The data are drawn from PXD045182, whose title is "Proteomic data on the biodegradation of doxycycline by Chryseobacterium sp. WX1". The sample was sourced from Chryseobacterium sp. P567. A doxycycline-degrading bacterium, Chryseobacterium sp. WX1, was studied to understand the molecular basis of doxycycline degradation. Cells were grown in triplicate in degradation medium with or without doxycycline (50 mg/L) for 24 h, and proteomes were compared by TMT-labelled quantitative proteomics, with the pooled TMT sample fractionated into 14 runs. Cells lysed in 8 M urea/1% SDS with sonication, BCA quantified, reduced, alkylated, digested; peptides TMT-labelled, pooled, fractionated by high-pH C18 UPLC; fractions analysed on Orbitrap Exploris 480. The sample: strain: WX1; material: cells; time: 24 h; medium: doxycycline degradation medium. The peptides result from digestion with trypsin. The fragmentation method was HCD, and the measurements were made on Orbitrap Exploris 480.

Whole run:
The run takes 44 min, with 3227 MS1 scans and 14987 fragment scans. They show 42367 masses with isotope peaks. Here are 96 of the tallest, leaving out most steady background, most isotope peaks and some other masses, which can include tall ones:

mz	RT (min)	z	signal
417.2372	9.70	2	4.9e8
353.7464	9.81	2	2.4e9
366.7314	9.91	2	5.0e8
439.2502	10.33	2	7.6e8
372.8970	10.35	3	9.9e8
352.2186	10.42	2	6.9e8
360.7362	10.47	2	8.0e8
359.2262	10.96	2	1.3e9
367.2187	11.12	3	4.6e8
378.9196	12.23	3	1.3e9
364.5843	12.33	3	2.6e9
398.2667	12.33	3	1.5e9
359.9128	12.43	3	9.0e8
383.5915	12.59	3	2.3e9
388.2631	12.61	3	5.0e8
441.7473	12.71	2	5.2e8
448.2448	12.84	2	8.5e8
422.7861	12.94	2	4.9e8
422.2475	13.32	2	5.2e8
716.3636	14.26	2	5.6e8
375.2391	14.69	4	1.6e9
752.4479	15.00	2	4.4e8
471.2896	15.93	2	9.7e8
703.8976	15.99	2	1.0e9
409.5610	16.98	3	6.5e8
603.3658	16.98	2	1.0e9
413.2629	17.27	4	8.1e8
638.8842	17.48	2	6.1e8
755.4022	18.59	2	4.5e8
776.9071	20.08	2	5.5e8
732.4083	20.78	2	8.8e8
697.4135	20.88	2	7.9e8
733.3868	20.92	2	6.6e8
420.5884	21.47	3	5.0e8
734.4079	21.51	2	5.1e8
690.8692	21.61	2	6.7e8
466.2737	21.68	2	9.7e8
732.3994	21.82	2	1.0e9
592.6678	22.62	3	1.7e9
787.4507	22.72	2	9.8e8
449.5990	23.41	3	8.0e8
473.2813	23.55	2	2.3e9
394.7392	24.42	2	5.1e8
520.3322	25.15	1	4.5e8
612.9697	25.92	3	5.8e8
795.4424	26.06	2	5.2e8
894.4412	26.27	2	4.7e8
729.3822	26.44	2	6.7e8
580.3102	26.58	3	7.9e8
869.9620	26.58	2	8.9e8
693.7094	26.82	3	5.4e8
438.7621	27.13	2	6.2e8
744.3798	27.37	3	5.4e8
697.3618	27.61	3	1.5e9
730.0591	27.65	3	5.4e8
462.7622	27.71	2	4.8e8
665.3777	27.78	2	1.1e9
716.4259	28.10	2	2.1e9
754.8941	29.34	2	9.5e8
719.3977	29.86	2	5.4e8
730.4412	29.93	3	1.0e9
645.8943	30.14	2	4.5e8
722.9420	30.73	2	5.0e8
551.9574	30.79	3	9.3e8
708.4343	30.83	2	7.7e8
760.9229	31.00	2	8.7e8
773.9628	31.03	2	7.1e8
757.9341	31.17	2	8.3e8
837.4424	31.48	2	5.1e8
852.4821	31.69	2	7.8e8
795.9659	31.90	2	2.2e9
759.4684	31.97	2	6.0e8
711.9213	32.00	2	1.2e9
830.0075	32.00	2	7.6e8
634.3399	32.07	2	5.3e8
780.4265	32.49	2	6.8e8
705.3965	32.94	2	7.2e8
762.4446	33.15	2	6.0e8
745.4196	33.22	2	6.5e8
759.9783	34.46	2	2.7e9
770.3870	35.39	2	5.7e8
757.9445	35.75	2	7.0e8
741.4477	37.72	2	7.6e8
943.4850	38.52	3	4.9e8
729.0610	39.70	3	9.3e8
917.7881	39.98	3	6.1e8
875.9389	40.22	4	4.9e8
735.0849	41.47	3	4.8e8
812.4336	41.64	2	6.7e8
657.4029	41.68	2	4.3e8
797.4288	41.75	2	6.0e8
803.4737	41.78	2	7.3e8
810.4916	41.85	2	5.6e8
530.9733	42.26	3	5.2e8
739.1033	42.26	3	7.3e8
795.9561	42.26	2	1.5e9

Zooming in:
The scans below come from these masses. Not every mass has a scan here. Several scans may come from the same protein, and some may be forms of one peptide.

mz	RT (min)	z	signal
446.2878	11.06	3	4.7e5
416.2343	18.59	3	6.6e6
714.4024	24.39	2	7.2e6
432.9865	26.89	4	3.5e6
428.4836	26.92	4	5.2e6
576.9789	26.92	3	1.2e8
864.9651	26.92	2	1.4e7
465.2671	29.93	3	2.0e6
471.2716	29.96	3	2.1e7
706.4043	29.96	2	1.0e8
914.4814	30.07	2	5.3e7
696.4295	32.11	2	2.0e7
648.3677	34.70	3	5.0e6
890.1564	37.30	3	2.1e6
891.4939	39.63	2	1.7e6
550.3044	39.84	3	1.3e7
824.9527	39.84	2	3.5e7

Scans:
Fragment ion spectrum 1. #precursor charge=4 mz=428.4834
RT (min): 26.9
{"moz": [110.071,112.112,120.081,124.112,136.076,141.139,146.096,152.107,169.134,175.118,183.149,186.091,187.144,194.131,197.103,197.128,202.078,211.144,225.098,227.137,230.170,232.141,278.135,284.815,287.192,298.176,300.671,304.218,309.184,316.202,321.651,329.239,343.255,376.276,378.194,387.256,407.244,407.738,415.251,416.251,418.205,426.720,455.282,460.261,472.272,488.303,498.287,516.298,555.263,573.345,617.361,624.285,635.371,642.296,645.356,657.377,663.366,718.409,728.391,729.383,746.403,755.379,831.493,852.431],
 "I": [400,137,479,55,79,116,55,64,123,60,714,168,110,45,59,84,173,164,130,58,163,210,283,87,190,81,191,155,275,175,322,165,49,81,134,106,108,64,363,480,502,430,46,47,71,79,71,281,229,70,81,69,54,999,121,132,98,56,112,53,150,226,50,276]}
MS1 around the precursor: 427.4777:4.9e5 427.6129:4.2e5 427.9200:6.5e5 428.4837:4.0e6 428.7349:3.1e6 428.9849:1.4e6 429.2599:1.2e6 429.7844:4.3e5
What each peak is: none
Candidate sequences: not identified

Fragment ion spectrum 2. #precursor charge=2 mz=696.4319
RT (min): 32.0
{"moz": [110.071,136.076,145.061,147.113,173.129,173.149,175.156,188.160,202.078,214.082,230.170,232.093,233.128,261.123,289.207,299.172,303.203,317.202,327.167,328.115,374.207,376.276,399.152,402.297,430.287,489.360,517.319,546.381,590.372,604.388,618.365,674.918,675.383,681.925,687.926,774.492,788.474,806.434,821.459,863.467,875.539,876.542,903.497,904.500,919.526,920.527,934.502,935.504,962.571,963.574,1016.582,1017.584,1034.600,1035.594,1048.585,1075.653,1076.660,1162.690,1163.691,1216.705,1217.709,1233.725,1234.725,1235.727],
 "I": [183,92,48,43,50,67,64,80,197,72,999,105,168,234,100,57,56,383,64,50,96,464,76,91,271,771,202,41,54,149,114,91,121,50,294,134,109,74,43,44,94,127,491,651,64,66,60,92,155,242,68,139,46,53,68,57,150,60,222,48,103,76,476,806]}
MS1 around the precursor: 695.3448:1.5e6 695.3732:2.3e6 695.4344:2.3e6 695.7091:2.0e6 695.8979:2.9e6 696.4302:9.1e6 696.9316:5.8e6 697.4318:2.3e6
What each peak is: 230.170 cleaved tag, 489.360 y2, 903.497 b7, 376.276 y1, 317.202 b1, 430.287 b2, 517.319 b3, 962.571 y7, 604.388 y3, 774.492 y5, 675.383 b5, 618.365 b4, 788.474 b6, 289.207 a1, 875.539 y6, 1016.582 b8, 1075.653 y8, 590.372 a4
Candidate sequences:
1) [+229.1629]-SLSTGLDLK[+229.1629] (high, 99%)
Protein: FUSC family protein (EG352_09005, A0AAD0YUU9, Chryseobacterium indologenes)

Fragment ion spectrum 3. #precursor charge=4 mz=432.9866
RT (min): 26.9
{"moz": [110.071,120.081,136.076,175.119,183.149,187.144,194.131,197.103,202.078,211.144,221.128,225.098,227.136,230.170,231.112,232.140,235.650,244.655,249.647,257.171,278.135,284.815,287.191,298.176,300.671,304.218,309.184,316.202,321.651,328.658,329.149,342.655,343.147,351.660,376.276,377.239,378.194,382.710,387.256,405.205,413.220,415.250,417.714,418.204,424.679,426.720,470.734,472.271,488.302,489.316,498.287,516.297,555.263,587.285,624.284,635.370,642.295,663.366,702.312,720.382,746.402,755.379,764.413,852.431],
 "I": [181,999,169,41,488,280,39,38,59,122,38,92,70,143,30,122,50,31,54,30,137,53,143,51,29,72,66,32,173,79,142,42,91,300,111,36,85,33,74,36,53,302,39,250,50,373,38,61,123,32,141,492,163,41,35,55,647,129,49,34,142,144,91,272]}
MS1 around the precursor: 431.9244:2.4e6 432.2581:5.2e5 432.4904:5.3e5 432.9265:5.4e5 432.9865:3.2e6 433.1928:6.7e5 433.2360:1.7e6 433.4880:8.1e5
What each peak is: 120.081 immonium F, 642.295 y6, 516.297 b3, 183.149 internal IP-28, 426.720 y8^2+, 415.250 b2, 852.431 y8, 418.204 y4, 110.071 immonium H, 321.651 y6^2+, 555.263 y5, 755.379 y7, 230.170 cleaved tag, 287.191 b1, 746.402 b5-18, 498.287 b3-18, 278.135 y5^2+, 663.366 b4, 488.302 a3, 232.140 y2, 211.144 internal IP, 225.098 internal SH, 764.413 b5, 378.194 y7^2+, 387.256 a2, 635.370 a4, 284.815 y8^3+, 298.176 internal PIS, 175.119 y1, 417.714 y8-18^2+, 197.103 internal SH-28, 624.284 y6-18
Candidate sequences:
1) [+229.1629]-GQTFTIPISHGEGR (high, 99%)
Protein: Phosphoribosylformylglycinamidine synthase (EU348_03130, A0A411DIW3, Chryseobacterium indologenes)

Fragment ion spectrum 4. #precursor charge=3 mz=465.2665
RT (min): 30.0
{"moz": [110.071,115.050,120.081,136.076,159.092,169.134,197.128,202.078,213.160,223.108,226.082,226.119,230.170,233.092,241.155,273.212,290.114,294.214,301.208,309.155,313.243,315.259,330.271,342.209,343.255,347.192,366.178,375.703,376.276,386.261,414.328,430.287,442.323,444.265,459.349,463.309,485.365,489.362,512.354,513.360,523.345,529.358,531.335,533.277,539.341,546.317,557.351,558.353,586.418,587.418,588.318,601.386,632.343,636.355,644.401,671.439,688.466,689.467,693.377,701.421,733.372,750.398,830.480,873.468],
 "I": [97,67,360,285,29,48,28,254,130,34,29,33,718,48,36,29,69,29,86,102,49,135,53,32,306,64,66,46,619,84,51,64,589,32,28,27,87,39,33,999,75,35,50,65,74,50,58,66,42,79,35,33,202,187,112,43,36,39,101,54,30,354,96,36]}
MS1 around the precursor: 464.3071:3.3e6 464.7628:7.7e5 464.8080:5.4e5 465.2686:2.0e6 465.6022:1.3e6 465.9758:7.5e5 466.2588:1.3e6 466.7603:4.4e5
What each peak is: 513.360 b3, 230.170 cleaved tag, 376.276 y1, 442.323 b2, 750.398 y5, 343.255 b1, 136.076 immonium Y, 636.355 y3, 315.259 a1, 644.401 b4, 693.377 y4, 485.365 a3, 539.341 y2, 115.050 internal GG, 347.192 y4^2+, 701.421 b5, 414.328 a2, 375.703 y5^2+, 733.372 y5-17
Candidate sequences:
1) [+229.1629]-IVAMGGD[-18.0106]YK[+229.1629] (fairly high, 90%)
Protein: Phosphoribosylformylglycinamidine synthase (EU348_03130, A0A411DIW3, Chryseobacterium indologenes)

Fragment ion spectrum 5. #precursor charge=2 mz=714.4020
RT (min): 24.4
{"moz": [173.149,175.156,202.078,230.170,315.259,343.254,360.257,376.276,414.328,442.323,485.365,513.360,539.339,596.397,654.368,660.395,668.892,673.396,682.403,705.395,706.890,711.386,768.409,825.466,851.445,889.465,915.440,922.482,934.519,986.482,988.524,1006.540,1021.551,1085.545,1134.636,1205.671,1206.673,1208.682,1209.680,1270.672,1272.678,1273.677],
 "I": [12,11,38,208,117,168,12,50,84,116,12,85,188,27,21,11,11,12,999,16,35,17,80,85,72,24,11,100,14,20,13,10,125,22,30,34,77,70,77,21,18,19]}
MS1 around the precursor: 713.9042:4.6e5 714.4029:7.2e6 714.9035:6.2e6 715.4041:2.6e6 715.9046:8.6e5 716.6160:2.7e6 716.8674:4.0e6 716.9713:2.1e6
Compared with scan 4, the neutral mass is about 34.01 Da heavier. The peaks in common include scan 4's b1, b2, b3, y1 and y2.
What each peak is: 682.403 prec-64^2+, 230.170 cleaved tag, 539.339 y2, 343.254 b1, 1021.551 y8-64, 315.259 a1, 442.323 b2, 922.482 y7-64, 513.360 b3, 825.466 b7-64, 414.328 a2, 768.409 y5, 851.445 y6-64, 376.276 y1, 596.397 b4-64, 889.465 b7, 1085.545 y8, 654.368 y3, 986.482 y7, 711.386 y4, 705.395 prec-18^2+, 988.524 b8-64, 485.365 a3, 660.395 b4, 915.440 y6
Candidate sequences:
1) [+229.1629]-IVAM[+15.9949]GGDYK[+229.1629] (high, 99%)
Protein: Phosphoribosylformylglycinamidine synthase (EU348_03130, A0A411DIW3, Chryseobacterium indologenes)

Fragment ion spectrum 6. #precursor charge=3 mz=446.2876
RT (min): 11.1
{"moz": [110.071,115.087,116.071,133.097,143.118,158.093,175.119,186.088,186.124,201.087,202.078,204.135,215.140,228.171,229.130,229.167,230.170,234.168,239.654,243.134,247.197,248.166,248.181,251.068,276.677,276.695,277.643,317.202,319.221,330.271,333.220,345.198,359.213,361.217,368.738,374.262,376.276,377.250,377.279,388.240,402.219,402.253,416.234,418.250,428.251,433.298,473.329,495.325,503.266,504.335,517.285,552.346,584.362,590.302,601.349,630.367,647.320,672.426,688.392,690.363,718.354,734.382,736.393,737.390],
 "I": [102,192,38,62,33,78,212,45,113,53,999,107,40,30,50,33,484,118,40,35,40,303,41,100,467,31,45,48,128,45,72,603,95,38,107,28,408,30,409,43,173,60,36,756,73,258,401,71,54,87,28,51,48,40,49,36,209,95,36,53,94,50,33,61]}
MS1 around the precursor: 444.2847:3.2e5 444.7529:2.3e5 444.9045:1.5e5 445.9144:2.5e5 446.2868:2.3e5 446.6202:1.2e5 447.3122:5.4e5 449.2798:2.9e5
What each peak is: 230.170 cleaved tag, 276.677 b3^2+, 376.276 y1, 473.329 y2, 248.166 b2^2+, 368.738 b5^2+, 110.071 immonium H, 672.426 y4, 333.220 b4^2+, 495.325 b2, 552.346 b3, 584.362 y3-17, 330.271 a1, 239.654 b2-17^2+
Candidate sequences:
1) [+229.1629]-KHGIAQPK[+229.1629] (medium, 65%)
2) K[+229.1629]HGIAQPK[+229.1629] (very low, 10%)
Same sequence; the site is what is uncertain.
Protein: Phosphoribosylformylglycinamidine synthase (EU348_03130, A0A411DIW3, Chryseobacterium indologenes), if the peptide is right

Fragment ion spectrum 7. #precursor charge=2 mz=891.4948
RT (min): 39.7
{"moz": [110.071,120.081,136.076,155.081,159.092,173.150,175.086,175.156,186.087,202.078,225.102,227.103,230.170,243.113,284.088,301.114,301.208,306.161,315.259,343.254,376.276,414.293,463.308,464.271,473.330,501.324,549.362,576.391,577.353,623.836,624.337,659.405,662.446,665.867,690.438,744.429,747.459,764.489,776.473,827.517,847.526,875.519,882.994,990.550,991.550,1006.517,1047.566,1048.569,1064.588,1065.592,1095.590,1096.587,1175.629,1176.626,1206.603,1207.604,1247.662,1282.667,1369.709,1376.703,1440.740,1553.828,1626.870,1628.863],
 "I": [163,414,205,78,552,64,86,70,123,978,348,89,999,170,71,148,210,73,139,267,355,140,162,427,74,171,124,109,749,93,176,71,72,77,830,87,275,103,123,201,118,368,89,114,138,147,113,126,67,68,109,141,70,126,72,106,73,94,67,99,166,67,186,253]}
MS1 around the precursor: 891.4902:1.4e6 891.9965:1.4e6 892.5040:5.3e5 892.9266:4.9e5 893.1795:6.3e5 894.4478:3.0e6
What each peak is: 230.170 cleaved tag, 159.092 immonium W, 120.081 immonium F, 376.276 y1, 343.254 b1, 501.324 b3, 463.308 y2, 1006.517 b7, 1096.587 y8 isotope, 414.293 b2, 315.259 a1, 776.473 y5, 576.391 y3, 1095.590 y8, 1207.604 b9 isotope, 744.429 b5, 473.330 a3, 1206.603 b9
Candidate sequences:
1) [+229.1629]-LASWGFDAEISK[+229.1629] (high, 99%)
Protein: Phosphoribosylformylglycinamidine synthase (EU348_03130, A0A411DIW3, Chryseobacterium indologenes)

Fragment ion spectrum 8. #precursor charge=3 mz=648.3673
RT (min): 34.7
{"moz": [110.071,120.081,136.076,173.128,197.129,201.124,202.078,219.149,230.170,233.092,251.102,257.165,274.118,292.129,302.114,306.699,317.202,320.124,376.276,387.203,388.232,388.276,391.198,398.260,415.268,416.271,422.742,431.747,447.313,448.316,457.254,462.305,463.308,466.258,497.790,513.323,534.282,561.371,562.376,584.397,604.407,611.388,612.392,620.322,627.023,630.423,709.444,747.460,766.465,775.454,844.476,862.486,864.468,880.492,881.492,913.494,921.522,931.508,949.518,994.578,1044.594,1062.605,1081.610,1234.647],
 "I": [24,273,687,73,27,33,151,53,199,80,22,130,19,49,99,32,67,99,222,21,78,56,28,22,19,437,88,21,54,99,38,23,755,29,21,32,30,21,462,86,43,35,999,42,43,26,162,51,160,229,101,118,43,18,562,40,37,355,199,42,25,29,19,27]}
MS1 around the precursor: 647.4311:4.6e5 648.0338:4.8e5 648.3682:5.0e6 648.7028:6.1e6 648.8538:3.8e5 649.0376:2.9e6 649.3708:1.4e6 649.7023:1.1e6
What each peak is: 612.392 b4, 463.308 y2, 136.076 immonium Y, 881.492 y6, 562.376 y3, 416.271 b2, 931.508 b7-18, 120.081 immonium F, 775.454 b5, 376.276 y1, 230.170 cleaved tag, 949.518 b7, 709.444 y4, 766.465 y5, 862.486 b6, 844.476 b6-18, 320.124 internal N[+0.9840]GF, 584.397 a4, 233.092 internal YS-18, 173.128 internal SI-28, 317.202 b1, 388.276 a2, 747.460 a5, 864.468 y6-17, 994.578 y7, 921.522 a7, 201.124 internal SI, 513.323 b3, 1062.605 b8, 391.198 internal GFVS, 197.129 internal VP, 1234.647 b10, 1044.594 b8-18, 251.102 internal YS, 398.260 b2-18, 497.790 y7^2+, 1081.610 y8
Candidate sequences:
1) [+229.1629]-SVPVYSSIN[+0.9840]GFVSK[+229.1629] (high, 99%)
Protein: Efflux RND transporter periplasmic adaptor subunit (EG352_07700, A0AAD0YUR8, Chryseobacterium indologenes)

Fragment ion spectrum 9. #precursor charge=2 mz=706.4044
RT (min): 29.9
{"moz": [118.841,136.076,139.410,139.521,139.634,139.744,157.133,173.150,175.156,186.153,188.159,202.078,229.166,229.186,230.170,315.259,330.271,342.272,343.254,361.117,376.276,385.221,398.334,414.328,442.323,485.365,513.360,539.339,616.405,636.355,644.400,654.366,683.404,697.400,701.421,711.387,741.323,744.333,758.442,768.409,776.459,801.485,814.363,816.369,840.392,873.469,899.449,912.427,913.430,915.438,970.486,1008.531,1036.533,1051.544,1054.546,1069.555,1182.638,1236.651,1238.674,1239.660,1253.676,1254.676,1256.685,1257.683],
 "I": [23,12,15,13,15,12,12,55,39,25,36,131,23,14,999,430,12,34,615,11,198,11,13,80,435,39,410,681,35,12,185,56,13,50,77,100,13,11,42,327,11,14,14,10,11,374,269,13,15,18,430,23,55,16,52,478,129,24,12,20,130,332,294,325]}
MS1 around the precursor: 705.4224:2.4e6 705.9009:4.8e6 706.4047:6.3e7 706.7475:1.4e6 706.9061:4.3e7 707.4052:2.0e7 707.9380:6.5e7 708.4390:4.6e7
Relative to scan 5, this peptide measures about 16.00 Da lighter. Recurring here: scan 5's b1, b2, b3, y1, y2, y3, y4 and y5. Moved by the same mass: that scan's b4 to 644.400, b7 to 873.469, y6 to 899.449, y7 to 970.486, y8 to 1069.555.
What each peak is: 230.170 cleaved tag, 539.339 y2, 343.254 b1, 1069.555 y8, 442.323 b2, 970.486 y7, 315.259 a1, 513.360 b3, 873.469 b7, 768.409 y5, 899.449 y6, 376.276 y1, 644.400 b4, 711.387 y4, 414.328 a2, 701.421 b5, 654.366 y3, 1036.533 b8, 697.400 prec-18^2+, 758.442 b6, 485.365 a3, 616.405 a4, 1051.544 y8-18, 136.076 immonium Y, 636.355 y3-18, 361.117 internal MGGD
Candidate sequences:
1) [+229.1629]-IVAMGGDYK[+229.1629] (high, 99%)
Protein: Phosphoribosylformylglycinamidine synthase (EU348_03130, A0A411DIW3, Chryseobacterium indologenes)

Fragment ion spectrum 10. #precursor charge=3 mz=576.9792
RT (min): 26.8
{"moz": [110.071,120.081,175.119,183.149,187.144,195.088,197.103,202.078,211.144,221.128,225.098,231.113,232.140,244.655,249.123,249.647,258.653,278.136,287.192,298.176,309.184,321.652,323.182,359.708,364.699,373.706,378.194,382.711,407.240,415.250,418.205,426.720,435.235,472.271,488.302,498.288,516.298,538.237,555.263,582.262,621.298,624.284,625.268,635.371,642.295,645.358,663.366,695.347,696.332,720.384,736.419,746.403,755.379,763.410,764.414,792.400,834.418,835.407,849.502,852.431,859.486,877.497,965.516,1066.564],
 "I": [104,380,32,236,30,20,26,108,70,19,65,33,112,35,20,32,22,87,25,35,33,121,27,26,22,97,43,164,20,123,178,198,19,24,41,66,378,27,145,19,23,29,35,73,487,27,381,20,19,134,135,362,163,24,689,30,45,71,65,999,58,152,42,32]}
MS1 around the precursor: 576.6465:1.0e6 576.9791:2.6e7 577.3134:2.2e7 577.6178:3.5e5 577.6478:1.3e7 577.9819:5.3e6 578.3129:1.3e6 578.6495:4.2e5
The same neutral mass as scan 3, at another charge and at about the same time. Recurring here: scan 3's y5, y5^2+, y6, y6^2+, y7, y7^2+, y8 and y8^2+.
What each peak is: 852.431 y8, 764.414 b5, 642.295 y6, 663.366 b4, 120.081 immonium F, 516.298 b3, 746.403 b5-18, 183.149 internal IP-28, 426.720 y8^2+, 418.205 y4, 755.379 y7, 877.497 b6, 555.263 y5, 736.419 a5, 415.250 b2, 321.652 y6^2+, 232.140 y2, 110.071 immonium H, 278.136 y5^2+, 635.371 a4, 835.407 y8-17, 211.144 internal IP, 498.288 b3-18, 849.502 a6, 225.098 internal SH, 859.486 b6-18, 834.418 y8-18, 378.194 y7^2+, 965.516 y9, 488.302 a3, 298.176 internal PIS, 625.268 y6-17, 231.113 internal TF-18, 175.119 y1, 1066.564 y10, 624.284 y6-18, 538.237 y5-17, 645.358 b4-18, 197.103 internal SH-28, 287.192 b1, 621.298 internal PISHGE, 195.088 internal HG, 249.123 internal TF, 435.235 internal PISH, 221.128 internal TF-28
Candidate sequences:
1) [+229.1629]-GQTFTIPISHGEGR (high, 99%)
Protein: Phosphoribosylformylglycinamidine synthase (EU348_03130, A0A411DIW3, Chryseobacterium indologenes)

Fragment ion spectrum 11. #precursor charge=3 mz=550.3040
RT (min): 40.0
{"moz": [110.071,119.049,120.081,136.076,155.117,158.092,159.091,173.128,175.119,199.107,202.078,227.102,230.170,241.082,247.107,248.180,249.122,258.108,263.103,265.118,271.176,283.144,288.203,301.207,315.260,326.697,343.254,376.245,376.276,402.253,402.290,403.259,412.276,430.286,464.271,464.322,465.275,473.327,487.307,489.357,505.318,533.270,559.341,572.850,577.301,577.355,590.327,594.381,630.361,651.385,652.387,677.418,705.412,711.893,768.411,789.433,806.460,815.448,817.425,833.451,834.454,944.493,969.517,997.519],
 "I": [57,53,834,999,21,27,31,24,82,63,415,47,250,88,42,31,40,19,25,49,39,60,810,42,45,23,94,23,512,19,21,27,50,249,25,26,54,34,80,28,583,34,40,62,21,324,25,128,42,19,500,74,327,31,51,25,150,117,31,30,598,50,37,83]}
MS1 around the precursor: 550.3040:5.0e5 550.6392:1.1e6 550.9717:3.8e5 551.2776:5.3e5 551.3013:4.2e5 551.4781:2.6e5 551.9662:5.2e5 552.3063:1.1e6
What each peak is: 136.076 immonium Y, 120.081 immonium F, 834.454 b5, 505.318 y2, 376.276 y1, 652.387 y3, 705.412 b4, 577.355 b3, 230.170 cleaved tag, 430.286 b2, 806.460 a5, 815.448 y4, 343.254 b1, 997.519 b6, 487.307 y2-18, 677.418 a4, 412.276 b2-18, 944.493 y5, 315.260 a1, 559.341 b3-18, 817.425 b5-17, 326.697 y3^2+, 402.290 a2, 258.108 internal QE
Candidate sequences:
1) [+229.1629]-LSFQEYFEK[+229.1629] (high, 99%)
Protein: Phosphoribosylformylglycinamidine synthase (EU348_03130, A0A411DIW3, Chryseobacterium indologenes)

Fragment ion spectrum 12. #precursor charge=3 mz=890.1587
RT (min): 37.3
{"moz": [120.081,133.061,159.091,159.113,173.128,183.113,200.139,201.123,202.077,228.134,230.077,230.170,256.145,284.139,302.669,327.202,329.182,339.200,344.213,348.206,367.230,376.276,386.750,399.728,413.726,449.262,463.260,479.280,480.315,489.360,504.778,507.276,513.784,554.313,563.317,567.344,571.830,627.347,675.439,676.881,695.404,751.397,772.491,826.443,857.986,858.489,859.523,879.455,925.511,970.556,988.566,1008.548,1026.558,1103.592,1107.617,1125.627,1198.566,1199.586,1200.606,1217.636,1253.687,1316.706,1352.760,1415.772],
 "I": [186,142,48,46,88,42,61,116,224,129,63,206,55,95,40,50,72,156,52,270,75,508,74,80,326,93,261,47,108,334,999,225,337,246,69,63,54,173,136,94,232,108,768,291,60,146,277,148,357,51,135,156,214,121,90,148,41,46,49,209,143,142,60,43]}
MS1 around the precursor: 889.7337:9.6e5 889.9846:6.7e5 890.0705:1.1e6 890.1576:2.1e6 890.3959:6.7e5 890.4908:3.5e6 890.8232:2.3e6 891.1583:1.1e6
What each peak is: 504.778 b7-18^2+, 772.491 y4, 376.276 y1, 925.511 b6, 513.784 b7^2+, 489.360 y2, 413.726 b5^2+, 826.443 b5, 859.523 y5, 348.206 b4^2+, 463.260 b6^2+, 554.313 b8-18^2+, 695.404 b4, 1026.558 b7, 1217.636 y8, 230.170 cleaved tag, 627.347 b9^2+, 1008.548 b7-18, 339.200 b4-18^2+, 1125.627 b8, 1253.687 b9, 1316.706 y9, 675.439 y3, 988.566 y6, 228.134 internal VQ, 1103.592 y7, 201.123 internal IS, 480.315 b2, 284.139 internal PW, 676.881 b10^2+, 1107.617 b8-18, 173.128 internal IS-28, 367.230 b1, 386.750 y4^2+, 329.182 internal ISQ, 563.317 b8^2+, 230.077 internal ND, 567.344 b3, 200.139 internal VQ-28, 1352.760 b10, 256.145 internal PW-28, 970.556 y6-18, 327.202 internal VQV, 1200.606 y8-17, 159.091 immonium W, 1415.772 y10, 183.113 internal IS-18
Candidate sequences:
1) [+229.1629]-HISQMVTVQVVNDESPWLK[+229.1629] (high, 99%)
Protein: Phosphoribosylformylglycinamidine synthase (EU348_03130, A0A411DIW3, Chryseobacterium indologenes)

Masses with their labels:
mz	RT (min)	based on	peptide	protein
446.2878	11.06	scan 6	[+229.1629]-KHGIAQPK[+229.1629] (uncertain)	Phosphoribosylformylglycinamidine synthase (A0A411DIW3), if the peptide is right
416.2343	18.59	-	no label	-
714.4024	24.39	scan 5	[+229.1629]-IVAM[+15.9949]GGDYK[+229.1629]	Phosphoribosylformylglycinamidine synthase (A0A411DIW3)
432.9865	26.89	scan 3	[+229.1629]-GQTFTIPISHGEGR	Phosphoribosylformylglycinamidine synthase (A0A411DIW3)
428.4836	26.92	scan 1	no label	-
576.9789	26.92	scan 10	[+229.1629]-GQTFTIPISHGEGR	Phosphoribosylformylglycinamidine synthase (A0A411DIW3)
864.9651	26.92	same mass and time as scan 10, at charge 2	[+229.1629]-GQTFTIPISHGEGR	Phosphoribosylformylglycinamidine synthase (A0A411DIW3)
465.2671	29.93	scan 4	[+229.1629]-IVAMGGD[-18.0106]YK[+229.1629]	Phosphoribosylformylglycinamidine synthase (A0A411DIW3)
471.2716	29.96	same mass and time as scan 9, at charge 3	[+229.1629]-IVAMGGDYK[+229.1629]	Phosphoribosylformylglycinamidine synthase (A0A411DIW3)
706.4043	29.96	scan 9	[+229.1629]-IVAMGGDYK[+229.1629]	Phosphoribosylformylglycinamidine synthase (A0A411DIW3)
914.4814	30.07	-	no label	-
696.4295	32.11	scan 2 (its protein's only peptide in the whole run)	[+229.1629]-SLSTGLDLK[+229.1629]	FUSC family protein (A0AAD0YUU9) (rests on one peptide)
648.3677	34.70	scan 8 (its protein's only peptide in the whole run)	[+229.1629]-SVPVYSSIN[+0.9840]GFVSK[+229.1629]	Efflux RND transporter periplasmic adaptor subunit (A0AAD0YUR8) (rests on one peptide)
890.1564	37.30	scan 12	[+229.1629]-HISQMVTVQVVNDESPWLK[+229.1629]	Phosphoribosylformylglycinamidine synthase (A0A411DIW3)
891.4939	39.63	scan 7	[+229.1629]-LASWGFDAEISK[+229.1629]	Phosphoribosylformylglycinamidine synthase (A0A411DIW3)
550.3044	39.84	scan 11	[+229.1629]-LSFQEYFEK[+229.1629]	Phosphoribosylformylglycinamidine synthase (A0A411DIW3)
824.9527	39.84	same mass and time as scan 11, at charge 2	[+229.1629]-LSFQEYFEK[+229.1629]	Phosphoribosylformylglycinamidine synthase (A0A411DIW3)

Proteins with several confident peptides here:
- Scans 3, 4, 5, 7, 9, 10, 11 and 12: 5 peptides of Phosphoribosylformylglycinamidine synthase (EU348_03130, A0A411DIW3, Chryseobacterium indologenes). These scans cover residues 687-698, 716-724, 728-736, 1108-1126 and 1130-1143 of its 1231 residues. Scan 6 may belong here too.